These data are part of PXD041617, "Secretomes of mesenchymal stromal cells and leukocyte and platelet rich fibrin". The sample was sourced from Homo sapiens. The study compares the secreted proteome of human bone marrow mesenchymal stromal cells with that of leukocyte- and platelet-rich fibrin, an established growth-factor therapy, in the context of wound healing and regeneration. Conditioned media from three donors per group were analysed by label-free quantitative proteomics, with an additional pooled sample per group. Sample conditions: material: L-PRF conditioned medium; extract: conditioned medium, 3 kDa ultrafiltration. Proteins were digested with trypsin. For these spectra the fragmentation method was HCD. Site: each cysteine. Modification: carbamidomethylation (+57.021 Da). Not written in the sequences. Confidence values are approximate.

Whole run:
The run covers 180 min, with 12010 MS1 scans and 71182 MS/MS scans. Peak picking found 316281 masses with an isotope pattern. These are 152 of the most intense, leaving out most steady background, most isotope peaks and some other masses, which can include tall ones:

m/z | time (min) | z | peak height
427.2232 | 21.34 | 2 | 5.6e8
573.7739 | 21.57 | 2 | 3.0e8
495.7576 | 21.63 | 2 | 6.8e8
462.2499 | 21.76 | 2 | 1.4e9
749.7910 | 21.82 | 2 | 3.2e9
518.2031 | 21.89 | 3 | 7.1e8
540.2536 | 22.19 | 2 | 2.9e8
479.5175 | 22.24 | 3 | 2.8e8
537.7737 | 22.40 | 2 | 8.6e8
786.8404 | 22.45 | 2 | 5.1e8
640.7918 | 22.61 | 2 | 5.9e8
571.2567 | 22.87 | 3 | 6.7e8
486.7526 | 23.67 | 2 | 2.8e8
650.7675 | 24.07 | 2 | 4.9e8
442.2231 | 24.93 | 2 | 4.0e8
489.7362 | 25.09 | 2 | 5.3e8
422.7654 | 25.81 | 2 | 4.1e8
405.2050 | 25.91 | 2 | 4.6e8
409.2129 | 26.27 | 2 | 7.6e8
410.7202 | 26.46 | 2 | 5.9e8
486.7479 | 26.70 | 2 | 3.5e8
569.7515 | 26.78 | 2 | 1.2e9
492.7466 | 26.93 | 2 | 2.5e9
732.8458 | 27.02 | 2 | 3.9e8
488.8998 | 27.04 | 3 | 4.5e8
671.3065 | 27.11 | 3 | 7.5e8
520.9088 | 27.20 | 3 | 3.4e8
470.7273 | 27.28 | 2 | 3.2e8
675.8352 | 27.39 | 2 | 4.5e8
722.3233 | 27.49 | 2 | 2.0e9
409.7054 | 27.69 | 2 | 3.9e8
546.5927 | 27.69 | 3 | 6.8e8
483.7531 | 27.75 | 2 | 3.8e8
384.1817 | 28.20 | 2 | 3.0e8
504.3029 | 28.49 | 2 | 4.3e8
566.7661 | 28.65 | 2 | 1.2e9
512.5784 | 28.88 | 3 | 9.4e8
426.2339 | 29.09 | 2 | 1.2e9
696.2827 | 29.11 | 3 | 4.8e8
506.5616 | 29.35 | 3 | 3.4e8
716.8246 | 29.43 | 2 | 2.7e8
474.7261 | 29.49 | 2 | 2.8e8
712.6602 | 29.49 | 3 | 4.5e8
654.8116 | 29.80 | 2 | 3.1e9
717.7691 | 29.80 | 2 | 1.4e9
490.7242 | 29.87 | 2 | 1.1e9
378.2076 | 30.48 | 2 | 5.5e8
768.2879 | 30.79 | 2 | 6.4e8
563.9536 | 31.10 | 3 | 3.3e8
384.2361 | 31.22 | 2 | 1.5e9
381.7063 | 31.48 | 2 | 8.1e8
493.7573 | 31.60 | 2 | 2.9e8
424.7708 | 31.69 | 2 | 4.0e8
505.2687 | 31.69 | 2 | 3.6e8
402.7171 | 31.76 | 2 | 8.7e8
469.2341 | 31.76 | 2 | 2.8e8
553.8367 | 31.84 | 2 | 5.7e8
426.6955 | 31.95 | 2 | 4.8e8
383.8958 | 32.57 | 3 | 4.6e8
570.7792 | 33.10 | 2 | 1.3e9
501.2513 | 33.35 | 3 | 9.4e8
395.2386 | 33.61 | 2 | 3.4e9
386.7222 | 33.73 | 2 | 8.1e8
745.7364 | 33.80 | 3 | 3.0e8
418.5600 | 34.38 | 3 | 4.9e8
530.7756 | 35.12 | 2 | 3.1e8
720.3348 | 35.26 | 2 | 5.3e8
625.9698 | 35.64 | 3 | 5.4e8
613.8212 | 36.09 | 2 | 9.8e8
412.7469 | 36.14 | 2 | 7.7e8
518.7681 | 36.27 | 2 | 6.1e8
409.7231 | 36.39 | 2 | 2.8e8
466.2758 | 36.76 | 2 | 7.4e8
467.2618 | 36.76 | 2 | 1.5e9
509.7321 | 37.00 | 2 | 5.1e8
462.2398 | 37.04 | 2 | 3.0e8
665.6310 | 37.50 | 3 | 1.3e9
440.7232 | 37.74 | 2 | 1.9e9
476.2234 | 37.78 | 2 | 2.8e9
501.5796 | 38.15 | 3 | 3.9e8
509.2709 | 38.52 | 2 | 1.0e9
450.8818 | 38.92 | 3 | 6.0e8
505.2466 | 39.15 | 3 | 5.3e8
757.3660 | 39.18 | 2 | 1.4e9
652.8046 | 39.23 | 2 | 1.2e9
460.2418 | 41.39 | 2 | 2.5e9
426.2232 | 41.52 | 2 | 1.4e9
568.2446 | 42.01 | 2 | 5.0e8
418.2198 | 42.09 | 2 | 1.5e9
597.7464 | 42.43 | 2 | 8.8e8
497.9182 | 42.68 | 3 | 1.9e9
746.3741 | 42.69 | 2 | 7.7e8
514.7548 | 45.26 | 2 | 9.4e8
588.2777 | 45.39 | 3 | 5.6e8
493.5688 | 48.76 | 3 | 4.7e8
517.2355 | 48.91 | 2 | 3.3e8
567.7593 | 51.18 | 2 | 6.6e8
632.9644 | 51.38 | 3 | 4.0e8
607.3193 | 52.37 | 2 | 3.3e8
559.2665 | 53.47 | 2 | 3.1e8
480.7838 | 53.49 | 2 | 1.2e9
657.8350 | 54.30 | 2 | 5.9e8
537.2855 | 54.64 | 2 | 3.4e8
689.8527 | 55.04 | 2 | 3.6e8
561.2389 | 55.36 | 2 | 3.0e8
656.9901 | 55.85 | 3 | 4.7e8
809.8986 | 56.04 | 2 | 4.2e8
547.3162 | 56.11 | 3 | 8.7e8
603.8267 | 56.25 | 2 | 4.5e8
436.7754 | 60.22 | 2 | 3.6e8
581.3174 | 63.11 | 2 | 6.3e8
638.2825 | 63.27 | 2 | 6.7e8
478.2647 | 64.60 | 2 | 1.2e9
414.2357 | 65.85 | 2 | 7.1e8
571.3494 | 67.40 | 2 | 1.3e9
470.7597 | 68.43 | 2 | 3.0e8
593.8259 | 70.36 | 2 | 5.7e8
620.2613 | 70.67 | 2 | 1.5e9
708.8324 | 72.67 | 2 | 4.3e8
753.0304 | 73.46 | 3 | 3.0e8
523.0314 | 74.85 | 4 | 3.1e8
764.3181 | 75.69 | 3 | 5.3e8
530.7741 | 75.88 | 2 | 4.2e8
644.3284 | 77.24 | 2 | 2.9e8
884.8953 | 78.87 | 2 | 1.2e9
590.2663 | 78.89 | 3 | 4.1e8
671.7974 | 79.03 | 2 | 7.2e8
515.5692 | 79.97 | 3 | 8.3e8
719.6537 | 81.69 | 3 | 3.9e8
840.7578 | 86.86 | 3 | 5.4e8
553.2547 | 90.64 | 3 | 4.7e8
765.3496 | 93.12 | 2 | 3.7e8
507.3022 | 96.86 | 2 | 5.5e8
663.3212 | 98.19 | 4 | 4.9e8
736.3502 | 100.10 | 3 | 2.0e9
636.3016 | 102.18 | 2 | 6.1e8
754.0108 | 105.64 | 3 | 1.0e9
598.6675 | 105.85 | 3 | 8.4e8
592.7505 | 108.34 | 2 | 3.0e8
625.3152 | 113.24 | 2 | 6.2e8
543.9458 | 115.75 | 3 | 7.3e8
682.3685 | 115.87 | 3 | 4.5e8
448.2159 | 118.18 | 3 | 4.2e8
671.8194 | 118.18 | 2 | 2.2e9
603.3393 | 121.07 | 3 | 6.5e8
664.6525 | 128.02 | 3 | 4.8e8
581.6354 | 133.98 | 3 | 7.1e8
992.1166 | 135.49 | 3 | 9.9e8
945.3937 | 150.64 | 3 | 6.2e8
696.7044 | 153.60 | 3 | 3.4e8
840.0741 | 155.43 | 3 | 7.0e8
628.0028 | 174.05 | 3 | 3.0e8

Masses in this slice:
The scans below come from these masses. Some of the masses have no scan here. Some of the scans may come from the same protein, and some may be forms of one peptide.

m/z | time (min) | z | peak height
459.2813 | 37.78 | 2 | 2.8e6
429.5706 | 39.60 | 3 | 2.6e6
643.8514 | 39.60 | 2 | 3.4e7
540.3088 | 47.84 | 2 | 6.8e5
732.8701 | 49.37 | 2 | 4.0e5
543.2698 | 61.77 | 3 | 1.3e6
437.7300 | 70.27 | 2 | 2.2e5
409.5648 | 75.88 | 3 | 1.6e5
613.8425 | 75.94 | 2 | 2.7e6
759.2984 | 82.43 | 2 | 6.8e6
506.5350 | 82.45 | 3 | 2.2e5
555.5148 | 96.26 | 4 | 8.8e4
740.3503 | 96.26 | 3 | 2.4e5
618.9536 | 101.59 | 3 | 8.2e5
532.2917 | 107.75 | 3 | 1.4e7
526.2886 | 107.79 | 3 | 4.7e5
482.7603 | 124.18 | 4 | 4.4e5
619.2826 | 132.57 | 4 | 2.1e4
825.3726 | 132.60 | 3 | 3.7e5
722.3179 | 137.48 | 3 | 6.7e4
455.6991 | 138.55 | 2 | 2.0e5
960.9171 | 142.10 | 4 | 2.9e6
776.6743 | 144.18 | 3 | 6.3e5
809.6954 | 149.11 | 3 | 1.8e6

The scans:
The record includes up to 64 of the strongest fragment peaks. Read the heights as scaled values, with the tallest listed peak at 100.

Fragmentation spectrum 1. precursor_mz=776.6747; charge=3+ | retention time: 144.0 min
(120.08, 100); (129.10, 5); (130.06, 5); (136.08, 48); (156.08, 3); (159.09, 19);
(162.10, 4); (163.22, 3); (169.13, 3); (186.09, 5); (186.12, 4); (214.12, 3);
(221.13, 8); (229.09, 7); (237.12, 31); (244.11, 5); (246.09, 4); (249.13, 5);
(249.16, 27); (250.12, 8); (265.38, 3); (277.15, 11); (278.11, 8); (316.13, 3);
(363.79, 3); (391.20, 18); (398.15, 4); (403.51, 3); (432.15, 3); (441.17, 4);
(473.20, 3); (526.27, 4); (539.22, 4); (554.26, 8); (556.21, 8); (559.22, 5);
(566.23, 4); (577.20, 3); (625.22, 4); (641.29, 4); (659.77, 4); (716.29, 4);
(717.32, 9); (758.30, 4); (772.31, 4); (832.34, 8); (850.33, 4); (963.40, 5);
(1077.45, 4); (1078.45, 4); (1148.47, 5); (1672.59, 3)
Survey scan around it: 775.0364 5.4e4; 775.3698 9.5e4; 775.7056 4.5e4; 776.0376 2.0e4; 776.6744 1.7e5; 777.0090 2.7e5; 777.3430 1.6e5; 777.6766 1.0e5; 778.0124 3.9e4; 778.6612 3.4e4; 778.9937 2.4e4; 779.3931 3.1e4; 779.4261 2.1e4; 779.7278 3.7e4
Labelled peaks: F immonium at 120.08; Y immonium at 136.08; y2 at 237.12; a2 at 249.16; W immonium at 159.09; b3 at 391.20; b2 at 277.15; b5 at 717.32; b6 at 832.34; internal-NY-CO at 250.12; internal-NY at 278.11; b4 at 554.26; internal-NN at 229.09; internal-GW at 244.11; internal-NA at 186.09; b9 at 1148.47; b7 at 963.40; internal-NV-CO at 186.12; b8 isotope at 1078.45; internal-MN at 246.09; b8 at 1077.45; internal-NYY at 441.17; internal-NNS at 316.13; internal-DMNA at 432.15; internal-NV at 214.12
Proposed peptide: YINYYDMNAANVGWNNSTFA
Confidence: 90%
Alternative assignments: none close
Protein: Macrophage migration inhibitory factor (MIF, P14174)

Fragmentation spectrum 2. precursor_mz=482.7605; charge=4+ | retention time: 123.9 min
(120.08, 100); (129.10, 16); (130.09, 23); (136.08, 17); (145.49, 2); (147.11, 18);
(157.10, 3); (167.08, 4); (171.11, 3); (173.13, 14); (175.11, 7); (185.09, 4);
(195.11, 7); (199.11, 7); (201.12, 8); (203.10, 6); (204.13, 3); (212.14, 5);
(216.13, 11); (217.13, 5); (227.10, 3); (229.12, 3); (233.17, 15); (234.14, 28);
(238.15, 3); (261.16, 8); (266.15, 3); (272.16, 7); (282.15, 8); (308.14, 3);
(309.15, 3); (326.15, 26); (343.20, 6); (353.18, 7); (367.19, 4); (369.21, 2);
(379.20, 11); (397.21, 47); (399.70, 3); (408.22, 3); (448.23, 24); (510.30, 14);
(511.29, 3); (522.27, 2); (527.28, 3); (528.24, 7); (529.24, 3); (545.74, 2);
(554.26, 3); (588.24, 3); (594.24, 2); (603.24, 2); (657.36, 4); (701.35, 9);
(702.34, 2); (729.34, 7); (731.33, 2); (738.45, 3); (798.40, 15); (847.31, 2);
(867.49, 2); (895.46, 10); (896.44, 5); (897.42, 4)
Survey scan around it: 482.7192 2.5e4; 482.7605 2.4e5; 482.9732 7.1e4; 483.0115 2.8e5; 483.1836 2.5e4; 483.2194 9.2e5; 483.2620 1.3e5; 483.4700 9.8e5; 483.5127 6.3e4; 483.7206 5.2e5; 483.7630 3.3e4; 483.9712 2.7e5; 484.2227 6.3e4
Labelled peaks: no assignments
Proposed peptide: no confident match

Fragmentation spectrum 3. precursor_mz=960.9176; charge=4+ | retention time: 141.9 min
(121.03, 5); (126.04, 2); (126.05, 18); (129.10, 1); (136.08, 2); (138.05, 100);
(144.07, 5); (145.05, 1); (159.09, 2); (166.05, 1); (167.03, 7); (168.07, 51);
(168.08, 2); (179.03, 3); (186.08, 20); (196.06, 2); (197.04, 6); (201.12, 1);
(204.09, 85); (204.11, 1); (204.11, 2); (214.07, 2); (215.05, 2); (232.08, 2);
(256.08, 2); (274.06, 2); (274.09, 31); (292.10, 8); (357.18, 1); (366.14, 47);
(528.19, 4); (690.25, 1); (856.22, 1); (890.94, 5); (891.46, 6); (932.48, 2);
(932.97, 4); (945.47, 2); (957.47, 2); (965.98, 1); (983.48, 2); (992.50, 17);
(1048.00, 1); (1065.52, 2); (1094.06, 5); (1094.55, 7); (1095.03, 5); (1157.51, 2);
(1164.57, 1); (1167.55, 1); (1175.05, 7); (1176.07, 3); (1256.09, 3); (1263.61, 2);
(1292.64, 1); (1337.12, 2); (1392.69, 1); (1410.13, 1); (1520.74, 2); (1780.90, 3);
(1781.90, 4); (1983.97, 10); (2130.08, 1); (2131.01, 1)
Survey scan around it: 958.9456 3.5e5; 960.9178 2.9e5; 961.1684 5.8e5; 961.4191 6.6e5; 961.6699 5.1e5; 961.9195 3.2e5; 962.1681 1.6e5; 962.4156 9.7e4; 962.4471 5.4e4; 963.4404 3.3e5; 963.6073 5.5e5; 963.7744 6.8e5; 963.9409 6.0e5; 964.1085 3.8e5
Labelled peaks: no assignments
Proposed peptide: unassigned

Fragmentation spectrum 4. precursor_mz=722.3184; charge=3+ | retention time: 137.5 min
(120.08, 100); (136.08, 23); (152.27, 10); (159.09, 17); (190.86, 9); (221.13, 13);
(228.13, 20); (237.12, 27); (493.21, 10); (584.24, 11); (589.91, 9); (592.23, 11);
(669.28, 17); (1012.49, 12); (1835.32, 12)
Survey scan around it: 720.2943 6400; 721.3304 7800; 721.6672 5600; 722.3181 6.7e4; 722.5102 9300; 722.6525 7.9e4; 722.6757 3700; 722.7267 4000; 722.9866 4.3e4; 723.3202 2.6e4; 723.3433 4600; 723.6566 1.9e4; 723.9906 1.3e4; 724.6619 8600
Compared with scan 1, the neutral mass is about 163.07 Da lighter. Shared peaks include scan 1's y2. Moved by the same mass: scan 1's b3 to 228.13 (b2 here), b6 to 669.28 (b5 here).
Labelled peaks: F immonium at 120.08; y2 at 237.12; Y immonium at 136.08; b2 at 228.13; b5 at 669.28; W immonium at 159.09
Proposed peptide: INYYDMNAANVGWNNSTFA
Confidence: 60%
Alternative assignments: none close
Protein: Macrophage migration inhibitory factor (MIF, P14174), if the peptide is right

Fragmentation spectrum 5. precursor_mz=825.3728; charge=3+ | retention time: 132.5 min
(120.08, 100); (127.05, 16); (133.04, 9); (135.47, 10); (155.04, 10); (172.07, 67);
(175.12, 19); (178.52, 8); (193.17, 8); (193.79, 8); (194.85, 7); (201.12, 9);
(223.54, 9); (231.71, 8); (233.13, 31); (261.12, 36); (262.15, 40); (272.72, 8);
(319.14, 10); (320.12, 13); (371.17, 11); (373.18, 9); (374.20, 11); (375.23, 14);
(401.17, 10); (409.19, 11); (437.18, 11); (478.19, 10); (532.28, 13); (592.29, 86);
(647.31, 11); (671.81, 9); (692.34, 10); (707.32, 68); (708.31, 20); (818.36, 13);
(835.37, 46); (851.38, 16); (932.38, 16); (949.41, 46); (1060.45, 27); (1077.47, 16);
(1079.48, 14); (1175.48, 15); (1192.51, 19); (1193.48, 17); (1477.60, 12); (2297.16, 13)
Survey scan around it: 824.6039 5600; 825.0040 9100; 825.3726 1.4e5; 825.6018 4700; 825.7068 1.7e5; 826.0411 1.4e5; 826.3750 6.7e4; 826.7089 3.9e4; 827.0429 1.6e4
Labelled peaks: F immonium at 120.08; y5 at 592.29; y6 at 707.32; b2 at 172.07; y8 at 949.41; y7 at 835.37; y2 at 262.15; internal-PY at 261.12; internal-PY-CO at 233.13; y9-NH3 at 1060.45; y10 at 1192.51; y1 at 175.12; y9 at 1077.47; y8-NH3 at 932.38; y10-NH3 at 1175.48; y3 at 375.23; internal-FGD at 320.12; internal-PYLSA at 532.28; y13 at 1477.60; y7-H2O^2 at 409.19; internal-PYL at 374.20; internal-QNQ at 371.17; b6 at 692.34; b3 at 319.14; b2-NH3 at 155.04; internal-LS at 201.12; C(cam) immonium at 133.04
Proposed peptide: GNFPYLSAFGDLDQNQDGCISR
Confidence: 99%
Alternative assignments: none close
Protein: RAS guanyl-releasing protein 2 (RASGRP2, Q7LDG7)

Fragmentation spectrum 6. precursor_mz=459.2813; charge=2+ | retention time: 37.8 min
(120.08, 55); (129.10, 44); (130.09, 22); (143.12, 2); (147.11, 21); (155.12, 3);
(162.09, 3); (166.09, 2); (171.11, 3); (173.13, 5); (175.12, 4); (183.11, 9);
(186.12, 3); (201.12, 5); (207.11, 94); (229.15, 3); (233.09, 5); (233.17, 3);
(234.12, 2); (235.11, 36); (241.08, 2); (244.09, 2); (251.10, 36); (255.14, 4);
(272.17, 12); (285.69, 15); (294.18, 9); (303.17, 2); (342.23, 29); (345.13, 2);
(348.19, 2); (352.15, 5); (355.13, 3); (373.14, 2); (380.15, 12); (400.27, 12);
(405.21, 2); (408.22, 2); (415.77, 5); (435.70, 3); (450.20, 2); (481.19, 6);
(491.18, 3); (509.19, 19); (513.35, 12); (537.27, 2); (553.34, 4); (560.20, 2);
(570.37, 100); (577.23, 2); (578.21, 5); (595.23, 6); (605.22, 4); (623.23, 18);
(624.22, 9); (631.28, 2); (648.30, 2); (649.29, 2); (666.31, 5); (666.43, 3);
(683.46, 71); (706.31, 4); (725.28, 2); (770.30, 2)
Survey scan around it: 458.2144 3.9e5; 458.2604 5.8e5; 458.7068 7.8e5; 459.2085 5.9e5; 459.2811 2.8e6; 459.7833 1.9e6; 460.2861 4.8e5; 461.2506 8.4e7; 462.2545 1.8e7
Labelled peaks: y5 at 570.37; a2 at 207.11; y6 at 683.46; F immonium at 120.08; b2 at 235.11; y6^2 at 342.23; y5^2 at 285.69; y3 at 400.27; y2 at 272.17; y4 at 513.35; y7^2 at 415.77; y1 at 175.12; y5-NH3 at 553.34; y2-NH3 at 255.14; y6-NH3 at 666.43; internal-LG at 171.11; b4 at 405.21; internal-LG-CO at 143.12; b3 at 348.19
Proposed peptide: SFLGLKPR
Confidence: 99%
Alternative assignments: none close
Protein: SH3 domain-binding glutamic acid-rich-like protein 2 (SH3BGRL2, Q9UJC5)

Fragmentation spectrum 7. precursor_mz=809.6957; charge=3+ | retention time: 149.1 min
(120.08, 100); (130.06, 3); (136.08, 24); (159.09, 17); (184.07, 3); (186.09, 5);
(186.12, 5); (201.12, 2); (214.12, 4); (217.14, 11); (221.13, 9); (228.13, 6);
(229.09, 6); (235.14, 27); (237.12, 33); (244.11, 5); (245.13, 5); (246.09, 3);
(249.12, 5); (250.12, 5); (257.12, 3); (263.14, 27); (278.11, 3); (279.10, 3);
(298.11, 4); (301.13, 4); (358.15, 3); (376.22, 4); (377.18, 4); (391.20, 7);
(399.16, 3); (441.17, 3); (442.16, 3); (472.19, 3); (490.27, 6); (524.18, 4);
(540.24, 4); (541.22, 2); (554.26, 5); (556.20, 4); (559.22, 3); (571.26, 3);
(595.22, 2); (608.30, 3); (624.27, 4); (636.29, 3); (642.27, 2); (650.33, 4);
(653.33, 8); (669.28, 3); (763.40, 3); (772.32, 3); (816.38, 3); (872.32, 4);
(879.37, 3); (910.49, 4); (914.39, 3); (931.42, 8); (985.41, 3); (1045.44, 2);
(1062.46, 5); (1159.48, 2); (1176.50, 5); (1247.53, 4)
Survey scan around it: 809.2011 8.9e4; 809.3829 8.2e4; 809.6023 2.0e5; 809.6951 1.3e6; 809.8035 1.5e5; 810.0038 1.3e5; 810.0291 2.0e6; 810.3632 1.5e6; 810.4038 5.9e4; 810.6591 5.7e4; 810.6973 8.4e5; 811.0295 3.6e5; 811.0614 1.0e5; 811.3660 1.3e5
Relative to scan 1, this peptide measures about 99.06 Da heavier. Recurring here: scan 1's y2. Moved by the same mass: that scan's b2 to 376.22 (b3 here), b3 to 490.27 (b4 here), b4 to 653.33 (b5 here), b6 to 931.42 (b7 here), b7 to 1062.46 (b8 here).
Labelled peaks: F immonium at 120.08; y2 at 237.12; b2 at 263.14; a2 at 235.14; Y immonium at 136.08; W immonium at 159.09; internal-TF-CO at 221.13; b7 at 931.42; b5 at 653.33; internal-YIN at 391.20; b4 at 490.27; internal-NN at 229.09; internal-IN at 228.13; internal-NV-CO at 186.12; internal-NA at 186.09; b2-H2O at 245.13; b9 at 1176.50; b8 at 1062.46; internal-YINY at 554.26; internal-TF at 249.12; internal-NY-CO at 250.12; internal-GW at 244.11; b10 at 1247.53; internal-NV at 214.12; b3 at 376.22; internal-NYYD at 556.20; internal-YDMN at 524.18; internal-WN at 301.13; internal-MN at 246.09; internal-GWN at 358.15; internal-GWNN at 472.19; b5-NH3 at 636.29; internal-NY at 278.11; b7-NH3 at 914.39; internal-YYD at 442.16; internal-NYY at 441.17; internal-NAA at 257.12; internal-YD at 279.10; y8-NH3 at 879.37; b8-NH3 at 1045.44; b9-NH3 at 1159.48
Proposed peptide: VYINYYDMNAANVGWNNSTFA
Confidence: 99%
Alternative assignments: none close
Protein: Macrophage migration inhibitory factor (MIF, P14174)

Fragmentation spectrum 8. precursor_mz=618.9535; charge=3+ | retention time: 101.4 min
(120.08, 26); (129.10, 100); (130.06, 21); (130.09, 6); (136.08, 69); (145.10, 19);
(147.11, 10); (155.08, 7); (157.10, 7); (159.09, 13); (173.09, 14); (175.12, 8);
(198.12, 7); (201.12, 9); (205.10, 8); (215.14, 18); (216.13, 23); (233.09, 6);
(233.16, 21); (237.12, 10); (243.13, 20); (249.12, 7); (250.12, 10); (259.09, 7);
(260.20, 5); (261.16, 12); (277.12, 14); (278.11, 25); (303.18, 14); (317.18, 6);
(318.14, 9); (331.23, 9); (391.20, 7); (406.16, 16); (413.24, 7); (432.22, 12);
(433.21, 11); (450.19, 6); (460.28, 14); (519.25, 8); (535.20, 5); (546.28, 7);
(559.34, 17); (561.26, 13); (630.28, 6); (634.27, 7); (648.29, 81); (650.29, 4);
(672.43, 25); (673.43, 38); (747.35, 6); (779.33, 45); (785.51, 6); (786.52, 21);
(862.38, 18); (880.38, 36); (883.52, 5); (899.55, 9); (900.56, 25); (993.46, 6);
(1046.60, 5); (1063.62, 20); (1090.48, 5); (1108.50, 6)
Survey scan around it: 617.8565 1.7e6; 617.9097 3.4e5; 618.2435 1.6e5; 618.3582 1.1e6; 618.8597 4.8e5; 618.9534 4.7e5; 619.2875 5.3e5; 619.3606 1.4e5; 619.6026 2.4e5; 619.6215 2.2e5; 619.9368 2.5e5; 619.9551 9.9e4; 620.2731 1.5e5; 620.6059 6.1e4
Labelled peaks: b5 at 648.29; y6 at 779.33; y7 at 880.38; F immonium at 120.08; b2 at 243.13; b7 at 862.38; a2 at 215.14; internal-EFE at 406.16; y2 at 303.18; y4 at 561.26; y3 at 432.22; y1 at 175.12; b4 at 519.25; y9 at 1108.50; b6 at 747.35; y8 at 993.46; b5-H2O at 630.28; internal-EFEE at 535.20; y9-H2O at 1090.48
Proposed peptide: IEFEEVDITMSEEQR
Confidence: 99%
Alternative assignments: none close
Protein: SH3 domain-binding glutamic acid-rich-like protein 2 (SH3BGRL2, Q9UJC5)

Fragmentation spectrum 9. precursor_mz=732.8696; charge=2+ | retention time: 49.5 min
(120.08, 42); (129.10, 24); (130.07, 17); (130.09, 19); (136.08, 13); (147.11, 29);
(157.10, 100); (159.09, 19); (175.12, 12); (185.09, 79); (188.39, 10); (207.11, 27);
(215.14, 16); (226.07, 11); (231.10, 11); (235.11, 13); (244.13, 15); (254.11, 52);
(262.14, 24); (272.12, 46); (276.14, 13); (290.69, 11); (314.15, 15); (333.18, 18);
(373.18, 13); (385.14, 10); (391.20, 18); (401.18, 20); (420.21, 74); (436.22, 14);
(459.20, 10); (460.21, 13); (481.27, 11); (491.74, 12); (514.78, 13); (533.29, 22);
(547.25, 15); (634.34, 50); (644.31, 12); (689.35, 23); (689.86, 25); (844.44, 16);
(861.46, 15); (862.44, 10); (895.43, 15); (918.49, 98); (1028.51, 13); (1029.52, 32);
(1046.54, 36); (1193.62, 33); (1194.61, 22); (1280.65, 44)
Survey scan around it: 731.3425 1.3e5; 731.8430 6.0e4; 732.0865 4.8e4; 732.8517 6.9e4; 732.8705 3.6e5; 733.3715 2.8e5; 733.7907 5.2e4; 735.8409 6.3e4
Labelled peaks: a2 at 157.10; y9 at 918.49; b2 at 185.09; y4 at 420.21; b3-H2O at 254.11; y6 at 634.34; b3 at 272.12; y12 at 1280.65; F immonium at 120.08; y10 at 1046.54; y11 at 1193.62; y10-NH3 at 1029.52; y1 at 147.11; internal-SF-CO at 207.11; y13^2 isotope at 689.86; y1-H2O at 129.10; y2 at 262.14; y13^2 at 689.35; y5 at 533.29; b4-H2O at 401.18; y1-NH3 at 130.09; y3 at 333.18; internal-TI at 215.14; y8-NH3 at 844.44; b5 at 547.25; y8 at 861.46; a3 at 244.13; internal-QGQ at 314.15; b10-NH3 at 1028.51; y10-H2O^2 at 514.78; internal-SF at 235.11; internal-FQ at 276.14
Proposed peptide: SPSFQGQVTISADK
Confidence: 99%
Alternative assignments: none close
Protein: Immunoglobulin heavy variable 5-51 (IGHV5-51, A0A0C4DH38)

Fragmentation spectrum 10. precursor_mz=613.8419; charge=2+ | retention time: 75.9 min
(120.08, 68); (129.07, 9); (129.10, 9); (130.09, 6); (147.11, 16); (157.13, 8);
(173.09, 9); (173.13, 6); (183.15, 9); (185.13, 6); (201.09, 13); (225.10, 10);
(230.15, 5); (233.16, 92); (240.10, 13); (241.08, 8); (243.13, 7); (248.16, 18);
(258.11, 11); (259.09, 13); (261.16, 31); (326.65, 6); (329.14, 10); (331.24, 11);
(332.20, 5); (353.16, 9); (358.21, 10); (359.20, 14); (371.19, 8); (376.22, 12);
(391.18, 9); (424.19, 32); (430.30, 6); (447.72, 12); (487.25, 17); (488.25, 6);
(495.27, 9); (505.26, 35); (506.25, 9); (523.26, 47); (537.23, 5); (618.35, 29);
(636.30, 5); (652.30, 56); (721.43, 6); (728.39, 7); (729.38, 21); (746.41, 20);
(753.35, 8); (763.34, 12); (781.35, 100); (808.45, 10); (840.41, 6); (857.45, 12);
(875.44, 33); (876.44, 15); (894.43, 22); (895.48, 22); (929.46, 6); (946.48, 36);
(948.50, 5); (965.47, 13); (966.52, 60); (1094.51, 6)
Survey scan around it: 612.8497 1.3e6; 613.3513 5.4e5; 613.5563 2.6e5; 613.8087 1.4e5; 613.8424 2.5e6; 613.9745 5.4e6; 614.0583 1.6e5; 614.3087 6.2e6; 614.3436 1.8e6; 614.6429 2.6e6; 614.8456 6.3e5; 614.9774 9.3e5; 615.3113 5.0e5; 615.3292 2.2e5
Labelled peaks: a2 at 233.16; F immonium at 120.08; y10 at 966.52; b2 at 261.16; y9 at 895.48; y1 at 147.11; y3 at 331.24; y8 at 808.45; y1-H2O at 129.10; b5 at 506.25; y7 at 721.43; y4 at 430.30; y1-NH3 at 130.09; b5-H2O at 488.25; b3 at 332.20
Proposed peptide: FIASSSGFVAIK
Confidence: 99%
Alternative assignments: none close
Protein: SH3 domain-binding glutamic acid-rich-like protein 2 (SH3BGRL2, Q9UJC5)

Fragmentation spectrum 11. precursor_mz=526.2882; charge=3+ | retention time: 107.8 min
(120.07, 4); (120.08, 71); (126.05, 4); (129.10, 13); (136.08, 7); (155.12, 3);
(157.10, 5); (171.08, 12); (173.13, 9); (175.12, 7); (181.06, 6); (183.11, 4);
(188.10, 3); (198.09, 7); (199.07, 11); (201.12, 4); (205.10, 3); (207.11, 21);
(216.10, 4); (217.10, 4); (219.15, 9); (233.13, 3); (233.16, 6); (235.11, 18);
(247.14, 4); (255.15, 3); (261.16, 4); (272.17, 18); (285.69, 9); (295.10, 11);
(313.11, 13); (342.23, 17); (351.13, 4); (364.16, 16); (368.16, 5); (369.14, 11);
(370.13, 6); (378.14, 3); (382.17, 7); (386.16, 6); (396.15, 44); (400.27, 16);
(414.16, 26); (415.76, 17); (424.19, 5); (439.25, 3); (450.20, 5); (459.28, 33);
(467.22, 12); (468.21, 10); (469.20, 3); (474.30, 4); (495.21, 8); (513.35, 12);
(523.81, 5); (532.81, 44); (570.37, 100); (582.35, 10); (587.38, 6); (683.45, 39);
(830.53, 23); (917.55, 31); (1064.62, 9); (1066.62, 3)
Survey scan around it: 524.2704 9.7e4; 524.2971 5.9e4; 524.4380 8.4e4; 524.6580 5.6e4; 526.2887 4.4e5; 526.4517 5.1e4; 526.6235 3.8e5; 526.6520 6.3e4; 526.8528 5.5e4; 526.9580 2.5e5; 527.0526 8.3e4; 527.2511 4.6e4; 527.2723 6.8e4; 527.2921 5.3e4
Against scan 6, this peptide measures about 659.29 Da heavier. Shared peaks include scan 6's y2, y3, y4, y5, y5^2, y6, y6^2 and y7^2.
Labelled peaks: y5 at 570.37; F immonium at 120.08; b4-H2O at 396.15; y9^2 at 532.81; y6 at 683.45; y8^2 at 459.28; y8 at 917.55; b4 at 414.16; y7 at 830.53; internal-FS-CO at 207.11; internal-FS at 235.11; y2 at 272.17; y7^2 at 415.76; y6^2 at 342.23; y3 at 400.27; internal-FSF-H2O at 364.16; b3 at 313.11; a2 at 171.08; y4 at 513.35; b3-H2O at 295.10; b2 at 199.07; y10^2 at 582.35; internal-TV-CO at 173.13; y5^2 at 285.69; internal-VF-CO at 219.15; y9 at 1064.62; b5-H2O at 495.21; y1 at 175.12; internal-FSF at 382.17; internal-NT-H2O at 198.09; a4 at 386.16; internal-FL-CO at 233.16; b2-H2O at 181.06; y9-H2O^2 at 523.81; internal-TV at 201.12; internal-FL at 261.16; internal-FS-H2O at 217.10; internal-TV-H2O at 183.11; internal-NT at 216.10; internal-VF at 247.14; y2-NH3 at 255.15; internal-NT-CO at 188.10
Proposed peptide: [Glu->pyro-Glu]-ESNTVFSFLGLKPR
Confidence: 75%
Alternative assignments: none close
Protein: SH3 domain-binding glutamic acid-rich-like protein 2 (SH3BGRL2, Q9UJC5), if the peptide is right

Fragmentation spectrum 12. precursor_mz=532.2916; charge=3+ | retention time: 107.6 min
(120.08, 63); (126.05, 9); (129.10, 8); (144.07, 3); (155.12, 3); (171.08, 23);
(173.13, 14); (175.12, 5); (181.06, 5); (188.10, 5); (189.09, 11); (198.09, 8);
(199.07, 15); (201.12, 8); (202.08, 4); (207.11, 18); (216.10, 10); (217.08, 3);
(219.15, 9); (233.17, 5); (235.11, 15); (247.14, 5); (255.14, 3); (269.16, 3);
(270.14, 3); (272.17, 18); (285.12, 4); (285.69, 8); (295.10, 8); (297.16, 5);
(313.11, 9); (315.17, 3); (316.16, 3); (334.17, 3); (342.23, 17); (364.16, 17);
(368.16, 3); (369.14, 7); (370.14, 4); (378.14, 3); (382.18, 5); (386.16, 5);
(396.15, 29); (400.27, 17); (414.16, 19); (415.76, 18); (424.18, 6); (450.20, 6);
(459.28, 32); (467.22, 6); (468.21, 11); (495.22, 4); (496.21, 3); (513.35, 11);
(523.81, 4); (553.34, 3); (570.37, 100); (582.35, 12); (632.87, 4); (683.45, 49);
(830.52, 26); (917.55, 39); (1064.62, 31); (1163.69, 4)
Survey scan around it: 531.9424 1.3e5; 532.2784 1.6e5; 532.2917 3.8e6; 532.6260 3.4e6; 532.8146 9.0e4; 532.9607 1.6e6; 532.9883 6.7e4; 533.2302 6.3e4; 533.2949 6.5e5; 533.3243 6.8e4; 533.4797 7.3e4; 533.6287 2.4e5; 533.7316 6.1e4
Against scan 6, this peptide measures about 677.30 Da heavier. The peaks in common include scan 6's y2, y3, y4, y5, y5^2, y6, y6^2 and y7^2.
Labelled peaks: y5 at 570.37; F immonium at 120.08; y6 at 683.45; y8 at 917.55; y8^2 at 459.28; y9 at 1064.62; y7 at 830.52; b4-H2O at 414.16; y2 at 272.17; internal-FS-CO at 207.11; y7^2 at 415.76; y6^2 at 342.23; y3 at 400.27; internal-FSF-H2O at 364.16; b2-H2O at 199.07; internal-FS at 235.11; internal-TV-CO at 173.13; y10^2 at 582.35; a2 at 189.09; y4 at 513.35; internal-NT at 216.10; internal-VF-CO at 219.15; b3-H2O at 313.11; internal-NT-H2O at 198.09; y5^2 at 285.69; internal-TV at 201.12; internal-NT-CO at 188.10; internal-VF at 247.14; y1 at 175.12; internal-FSF at 382.18; internal-NTV-H2O at 297.16; internal-SN at 202.08; y11^2 at 632.87; y9-H2O^2 at 523.81; y10 at 1163.69; y5-NH3 at 553.34; y2-NH3 at 255.14; internal-VFS at 334.17; internal-VFS-H2O at 316.16; b2 at 217.08; internal-NTV at 315.17
Proposed peptide: ESNTVFSFLGLKPR
Confidence: 99%
Alternative assignments: none close
Protein: SH3 domain-binding glutamic acid-rich-like protein 2 (SH3BGRL2, Q9UJC5)

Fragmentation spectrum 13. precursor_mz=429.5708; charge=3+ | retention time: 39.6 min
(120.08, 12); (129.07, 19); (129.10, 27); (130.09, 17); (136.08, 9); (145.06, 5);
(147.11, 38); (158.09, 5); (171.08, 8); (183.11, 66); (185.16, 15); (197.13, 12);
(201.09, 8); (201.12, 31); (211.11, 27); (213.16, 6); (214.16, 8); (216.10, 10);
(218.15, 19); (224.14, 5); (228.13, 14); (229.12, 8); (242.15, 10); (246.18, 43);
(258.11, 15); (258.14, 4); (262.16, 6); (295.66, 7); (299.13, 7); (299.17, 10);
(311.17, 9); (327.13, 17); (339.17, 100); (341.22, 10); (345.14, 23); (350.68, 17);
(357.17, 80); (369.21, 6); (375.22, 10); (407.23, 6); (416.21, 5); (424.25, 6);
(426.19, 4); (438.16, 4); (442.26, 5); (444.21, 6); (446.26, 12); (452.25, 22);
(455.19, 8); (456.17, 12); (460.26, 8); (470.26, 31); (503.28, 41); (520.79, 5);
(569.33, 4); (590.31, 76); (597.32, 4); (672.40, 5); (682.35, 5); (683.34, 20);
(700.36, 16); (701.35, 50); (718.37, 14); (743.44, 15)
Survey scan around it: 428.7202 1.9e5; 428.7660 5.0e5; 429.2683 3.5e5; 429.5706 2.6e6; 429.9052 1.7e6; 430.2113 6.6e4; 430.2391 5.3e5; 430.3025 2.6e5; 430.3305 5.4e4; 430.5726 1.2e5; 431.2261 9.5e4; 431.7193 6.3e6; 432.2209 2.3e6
Labelled peaks: b3-H2O at 339.17; b3 at 357.17; y6 at 590.31; y7-NH3 at 701.35; y2 at 246.18; y5 at 503.28; y1 at 147.11; a2 at 201.12; b4 at 470.26; y1-H2O at 129.10; b2-H2O at 211.11; internal-SGAE at 345.14; b4-H2O at 452.25; internal-GA at 129.07; y7-H2O^2 at 350.68; y1-NH3 at 130.09; y7-H2O at 700.36; internal-GAE at 258.11; internal-LV-CO at 185.16; y7 at 718.37; internal-VQ at 228.13; y4 at 446.26; internal-QS at 216.10; y3 at 375.22; internal-QL at 242.15; internal-VQL at 341.22; internal-QL-CO at 214.16; internal-AE at 201.09; b2 at 229.12; y6^2 at 295.66; internal-LV at 213.16; internal-SG at 145.06; y10-H2O^2 at 520.79; a4 at 442.26; b5 at 569.33
Proposed peptide: EVQLVQSGAEVK
Confidence: 99%
Alternative assignments: none close
Protein: Immunoglobulin heavy variable 5-51 (IGHV5-51, A0A0C4DH38) (or a close relative)

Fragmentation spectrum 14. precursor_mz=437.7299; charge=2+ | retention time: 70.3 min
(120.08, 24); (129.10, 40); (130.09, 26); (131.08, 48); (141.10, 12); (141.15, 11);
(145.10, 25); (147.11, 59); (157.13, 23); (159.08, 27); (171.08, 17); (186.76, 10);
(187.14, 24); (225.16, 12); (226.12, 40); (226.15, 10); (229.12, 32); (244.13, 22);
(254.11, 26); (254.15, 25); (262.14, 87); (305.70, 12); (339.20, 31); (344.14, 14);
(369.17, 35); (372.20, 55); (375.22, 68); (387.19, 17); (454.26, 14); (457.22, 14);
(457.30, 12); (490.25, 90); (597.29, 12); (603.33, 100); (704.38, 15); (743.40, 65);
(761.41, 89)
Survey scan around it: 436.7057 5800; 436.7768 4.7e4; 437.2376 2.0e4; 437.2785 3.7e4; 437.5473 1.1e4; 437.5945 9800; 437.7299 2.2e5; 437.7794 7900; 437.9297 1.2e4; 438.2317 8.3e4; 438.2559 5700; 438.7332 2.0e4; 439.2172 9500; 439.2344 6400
Labelled peaks: y5 at 603.33; y4 at 490.25; y7 at 761.41; y2 at 262.14; y3 at 375.22; y7-H2O at 743.40; y1 at 147.11; y7-H2O^2 at 372.20; internal-GT-CO at 131.08; y1-H2O at 129.10; internal-LD at 229.12; internal-GT at 159.08; y1-NH3 at 130.09; b3-H2O at 254.11; a3 at 244.13; b2 at 171.08; internal-GTLD at 387.19; y6 at 704.38
Proposed peptide: [Acetyl]-AGTLDLDK
Confidence: 99%
Alternative assignments: none close
Protein: RAS guanyl-releasing protein 2 (RASGRP2, Q7LDG7)

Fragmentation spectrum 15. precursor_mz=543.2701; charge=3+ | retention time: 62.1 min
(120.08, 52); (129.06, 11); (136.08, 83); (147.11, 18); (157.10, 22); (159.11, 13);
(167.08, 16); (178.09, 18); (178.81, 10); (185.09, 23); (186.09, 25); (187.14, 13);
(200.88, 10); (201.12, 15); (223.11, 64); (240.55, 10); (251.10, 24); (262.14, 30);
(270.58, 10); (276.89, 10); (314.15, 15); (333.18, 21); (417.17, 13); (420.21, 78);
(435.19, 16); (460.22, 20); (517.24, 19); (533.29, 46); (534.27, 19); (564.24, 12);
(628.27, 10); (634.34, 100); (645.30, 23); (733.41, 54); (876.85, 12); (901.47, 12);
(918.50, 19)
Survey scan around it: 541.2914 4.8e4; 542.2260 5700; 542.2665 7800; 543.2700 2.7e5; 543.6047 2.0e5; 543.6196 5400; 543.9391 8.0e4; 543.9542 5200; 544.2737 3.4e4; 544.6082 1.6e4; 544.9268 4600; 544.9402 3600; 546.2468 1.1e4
Compared with scan 9, the neutral mass is about 163.06 Da heavier. Shared peaks include scan 9's y1, y2, y3, y4, y5, y6 and y9. Shifted by that mass: that scan's b3 to 435.19 (b4 here).
Labelled peaks: y6 at 634.34; Y immonium at 136.08; y4 at 420.21; a2 at 223.11; y7 at 733.41; F immonium at 120.08; y5 at 533.29; y2 at 262.14; internal-QG at 186.09; b2 at 251.10; internal-SP at 185.09; internal-PSFQGQ at 645.30; internal-SP-CO at 157.10; y3 at 333.18; internal-PSFQ at 460.22; y9 at 918.50; internal-PSFQG at 517.24; y1 at 147.11; b4 at 435.19; internal-SP-H2O at 167.08; internal-VT at 201.12; b4-H2O at 417.17; b5-H2O at 564.24; y9-NH3 at 901.47
Proposed peptide: YSPSFQGQVTISADK
Confidence: 99%
Alternative assignments: none close
Protein: Immunoglobulin heavy variable 5-51 (IGHV5-51, A0A0C4DH38)

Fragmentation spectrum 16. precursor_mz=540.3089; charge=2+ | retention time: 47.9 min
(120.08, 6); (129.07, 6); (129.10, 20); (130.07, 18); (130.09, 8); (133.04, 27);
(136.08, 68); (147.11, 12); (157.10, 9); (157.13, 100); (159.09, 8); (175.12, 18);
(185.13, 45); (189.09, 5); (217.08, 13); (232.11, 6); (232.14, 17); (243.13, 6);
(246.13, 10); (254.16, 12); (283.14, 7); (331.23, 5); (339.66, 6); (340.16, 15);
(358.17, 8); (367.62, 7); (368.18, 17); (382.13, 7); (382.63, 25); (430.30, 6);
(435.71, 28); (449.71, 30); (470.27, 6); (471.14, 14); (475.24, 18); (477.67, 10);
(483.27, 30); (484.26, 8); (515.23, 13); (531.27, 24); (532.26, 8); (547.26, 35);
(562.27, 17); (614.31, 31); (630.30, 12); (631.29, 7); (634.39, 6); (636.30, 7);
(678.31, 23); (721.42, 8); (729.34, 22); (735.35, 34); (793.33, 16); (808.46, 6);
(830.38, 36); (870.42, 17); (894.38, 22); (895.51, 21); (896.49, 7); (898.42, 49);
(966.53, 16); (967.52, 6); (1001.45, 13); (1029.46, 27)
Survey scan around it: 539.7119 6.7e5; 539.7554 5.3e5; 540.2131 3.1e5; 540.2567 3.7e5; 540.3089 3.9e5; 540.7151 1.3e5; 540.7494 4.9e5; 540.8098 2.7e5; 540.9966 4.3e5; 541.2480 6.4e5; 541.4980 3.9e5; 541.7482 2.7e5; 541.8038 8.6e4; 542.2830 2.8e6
Compared with scan 10, this peptide measures about 147.07 Da lighter. Recurring here: scan 10's y1, y3, y4, y7, y8 and y10. Moved by the same mass: scan 10's b3 to 185.13 (b2 here).
Labelled peaks: a2 at 157.13; b2 at 185.13; y1-H2O at 129.10; y10 at 966.53; y1 at 147.11; y1-NH3 at 130.09; y7 at 721.42; y8 at 808.46; F immonium at 120.08; y6 at 634.39; y4 at 430.30; y3 at 331.23
Proposed peptide: IASSSGFVAIK
Confidence: 98%
Alternative assignments: none close
Protein: SH3 domain-binding glutamic acid-rich-like protein 2 (SH3BGRL2, Q9UJC5)

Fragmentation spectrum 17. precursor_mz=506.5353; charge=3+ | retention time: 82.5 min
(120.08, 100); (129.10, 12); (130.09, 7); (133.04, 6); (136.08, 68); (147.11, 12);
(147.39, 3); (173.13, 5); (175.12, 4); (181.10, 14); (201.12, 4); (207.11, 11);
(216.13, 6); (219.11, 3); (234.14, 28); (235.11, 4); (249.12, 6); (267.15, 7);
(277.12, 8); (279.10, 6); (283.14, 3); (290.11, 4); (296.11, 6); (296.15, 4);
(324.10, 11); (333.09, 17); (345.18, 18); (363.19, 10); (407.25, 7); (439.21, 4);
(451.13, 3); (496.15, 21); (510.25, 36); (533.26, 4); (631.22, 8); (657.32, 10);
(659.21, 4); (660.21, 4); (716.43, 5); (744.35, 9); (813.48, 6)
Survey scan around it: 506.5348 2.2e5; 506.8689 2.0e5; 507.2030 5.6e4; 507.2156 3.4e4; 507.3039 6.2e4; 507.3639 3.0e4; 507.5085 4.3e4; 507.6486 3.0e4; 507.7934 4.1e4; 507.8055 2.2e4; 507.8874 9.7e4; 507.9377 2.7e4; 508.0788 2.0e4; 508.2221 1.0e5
Labelled peaks: F immonium at 120.08; Y immonium at 136.08; y4 at 510.25; y2 at 234.14; b4 at 496.15; y3-H2O at 345.18; internal-CGD at 333.09; y1-H2O at 129.10; y1 at 147.11; internal-SF-CO at 207.11; b2 at 324.10; y3 at 363.19; y5 at 657.32; y6 at 744.35; a5 at 631.22; internal-FE at 277.12; y1-NH3 at 130.09; y2-H2O at 216.13; internal-FE-CO at 249.12; C(cam) immonium at 133.04; a2 at 296.11; internal-DY at 279.10; b5 at 659.21; internal-SF at 235.11
Proposed peptide: YCGDYDSFFESK
Confidence: 99%
Alternative assignments: none close
Protein: SH3 domain-binding glutamic acid-rich-like protein 2 (SH3BGRL2, Q9UJC5)

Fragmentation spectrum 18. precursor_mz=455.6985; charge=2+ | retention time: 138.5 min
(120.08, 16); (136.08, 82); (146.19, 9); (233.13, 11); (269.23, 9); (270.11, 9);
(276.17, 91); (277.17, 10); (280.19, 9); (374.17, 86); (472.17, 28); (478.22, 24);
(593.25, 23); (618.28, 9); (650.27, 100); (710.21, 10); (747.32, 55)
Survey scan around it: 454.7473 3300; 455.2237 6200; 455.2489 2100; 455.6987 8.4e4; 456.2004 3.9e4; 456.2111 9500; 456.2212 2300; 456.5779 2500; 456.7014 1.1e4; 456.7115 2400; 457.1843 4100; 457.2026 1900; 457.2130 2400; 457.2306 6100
Labelled peaks: y6 at 650.27; y2 at 276.17; y7^2 at 374.17; Y immonium at 136.08; y7 at 747.32; internal-PGDSD at 472.17; y4 at 478.22; y5 at 593.25; a2 at 233.13; internal-PGD at 270.11
Proposed peptide: YPGDSDTR
Confidence: 99%
Alternative assignments: none close
Protein: Immunoglobulin heavy variable 5-51 (IGHV5-51, A0A0C4DH38)

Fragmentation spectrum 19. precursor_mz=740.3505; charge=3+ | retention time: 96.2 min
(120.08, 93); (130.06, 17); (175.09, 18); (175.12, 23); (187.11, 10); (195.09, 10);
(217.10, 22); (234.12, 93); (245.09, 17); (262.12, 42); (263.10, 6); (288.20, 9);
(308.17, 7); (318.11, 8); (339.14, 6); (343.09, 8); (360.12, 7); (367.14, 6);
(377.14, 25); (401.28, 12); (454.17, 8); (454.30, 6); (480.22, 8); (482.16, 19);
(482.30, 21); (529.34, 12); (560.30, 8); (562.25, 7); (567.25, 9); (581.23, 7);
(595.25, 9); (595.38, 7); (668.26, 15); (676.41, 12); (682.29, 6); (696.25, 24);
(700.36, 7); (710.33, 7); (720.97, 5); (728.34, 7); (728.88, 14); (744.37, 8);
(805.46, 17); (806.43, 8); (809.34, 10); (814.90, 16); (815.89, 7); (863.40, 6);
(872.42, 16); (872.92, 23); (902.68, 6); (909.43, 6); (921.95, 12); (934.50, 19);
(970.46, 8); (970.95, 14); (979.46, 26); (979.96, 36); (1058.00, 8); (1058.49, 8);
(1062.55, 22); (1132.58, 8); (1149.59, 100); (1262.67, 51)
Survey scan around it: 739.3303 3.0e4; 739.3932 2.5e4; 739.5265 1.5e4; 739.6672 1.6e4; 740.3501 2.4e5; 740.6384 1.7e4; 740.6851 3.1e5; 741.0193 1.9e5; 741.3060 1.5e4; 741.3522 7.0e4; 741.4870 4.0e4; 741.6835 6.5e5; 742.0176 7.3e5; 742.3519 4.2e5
Labelled peaks: y9 at 1149.59; F immonium at 120.08; a2 at 234.12; y10 at 1262.67; b2 at 262.12; y17^2 isotope at 979.96; y17^2 at 979.46; b3 at 377.14; y1 at 175.12; y15^2 isotope at 872.92; y8 at 1062.55; y7 at 934.50; y6 at 805.46; b2-NH3 at 245.09; y15^2 at 872.42; y14^2 at 814.90; y12^2 at 728.88; y17-NH3^2 at 970.95; y16^2 at 921.95; y5 at 676.41; y4 at 529.34; y3 at 401.28; internal-GH at 195.09; y2 at 288.20; y17-H2O^2 at 970.46; b3-NH3 at 360.12; internal-GHI at 308.17; y11^2 at 700.36; internal-GDGH at 367.14; y15-H2O^2 at 863.40; internal-FD at 263.10
Proposed peptide: NFDVDGDGHISQEEFQIIR
Confidence: 99%
Alternative assignments: none close
Protein: RAS guanyl-releasing protein 2 (RASGRP2, Q7LDG7)

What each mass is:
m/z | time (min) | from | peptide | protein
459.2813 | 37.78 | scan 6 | SFLGLKPR | SH3BGRL2
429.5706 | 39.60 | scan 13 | EVQLVQSGAEVK | IGHV5-51 (or a close relative)
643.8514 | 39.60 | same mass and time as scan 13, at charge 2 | EVQLVQSGAEVK | IGHV5-51 (or a close relative)
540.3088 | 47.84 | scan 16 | IASSSGFVAIK | SH3BGRL2
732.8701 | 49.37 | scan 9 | SPSFQGQVTISADK | IGHV5-51
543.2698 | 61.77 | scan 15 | YSPSFQGQVTISADK | IGHV5-51
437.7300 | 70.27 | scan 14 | [Acetyl]-AGTLDLDK | RASGRP2
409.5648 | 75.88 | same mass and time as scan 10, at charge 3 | FIASSSGFVAIK | SH3BGRL2
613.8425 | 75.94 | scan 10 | FIASSSGFVAIK | SH3BGRL2
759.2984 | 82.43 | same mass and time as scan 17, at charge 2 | YCGDYDSFFESK | SH3BGRL2
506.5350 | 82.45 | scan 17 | YCGDYDSFFESK | SH3BGRL2
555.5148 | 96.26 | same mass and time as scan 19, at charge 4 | NFDVDGDGHISQEEFQIIR | RASGRP2
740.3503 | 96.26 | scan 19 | NFDVDGDGHISQEEFQIIR | RASGRP2
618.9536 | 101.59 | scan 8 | IEFEEVDITMSEEQR | SH3BGRL2
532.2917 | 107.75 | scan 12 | ESNTVFSFLGLKPR | SH3BGRL2
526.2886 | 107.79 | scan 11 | [Glu->pyro-Glu]-ESNTVFSFLGLKPR (uncertain) | SH3BGRL2, if the peptide is right
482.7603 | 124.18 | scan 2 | unknown | -
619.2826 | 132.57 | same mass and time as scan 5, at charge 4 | GNFPYLSAFGDLDQNQDGCISR | RASGRP2
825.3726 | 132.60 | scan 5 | GNFPYLSAFGDLDQNQDGCISR | RASGRP2
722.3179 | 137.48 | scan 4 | INYYDMNAANVGWNNSTFA (uncertain) | MIF, if the peptide is right
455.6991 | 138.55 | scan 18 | YPGDSDTR | IGHV5-51
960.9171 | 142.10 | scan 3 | unknown | -
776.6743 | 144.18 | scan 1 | YINYYDMNAANVGWNNSTFA | MIF
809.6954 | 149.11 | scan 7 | VYINYYDMNAANVGWNNSTFA | MIF

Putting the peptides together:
- Scans 1 and 7: 2 peptides of Macrophage migration inhibitory factor (MIF, P14174). These scans cover residues 95-115 of its 115 residues. Scan 4 may belong here too.
- Scans 5, 14 and 19: 3 peptides of RAS guanyl-releasing protein 2 (RASGRP2, Q7LDG7). These scans cover residues 2-9 and 437-477 of its 609 residues.
- Scans 6, 8, 10, 12, 16 and 17: 6 peptides of SH3 domain-binding glutamic acid-rich-like protein 2 (SH3BGRL2, Q9UJC5). These scans cover residues 6-17, 32-46 and 75-100 of its 107 residues. Scan 11 may belong here too.
- Scans 9, 13, 15 and 18: 4 peptides of Immunoglobulin heavy variable 5-51 (IGHV5-51, A0A0C4DH38). These scans cover residues 20-31 and 71-93 of its 117 residues. 1 of the peptides could also come from a close relative.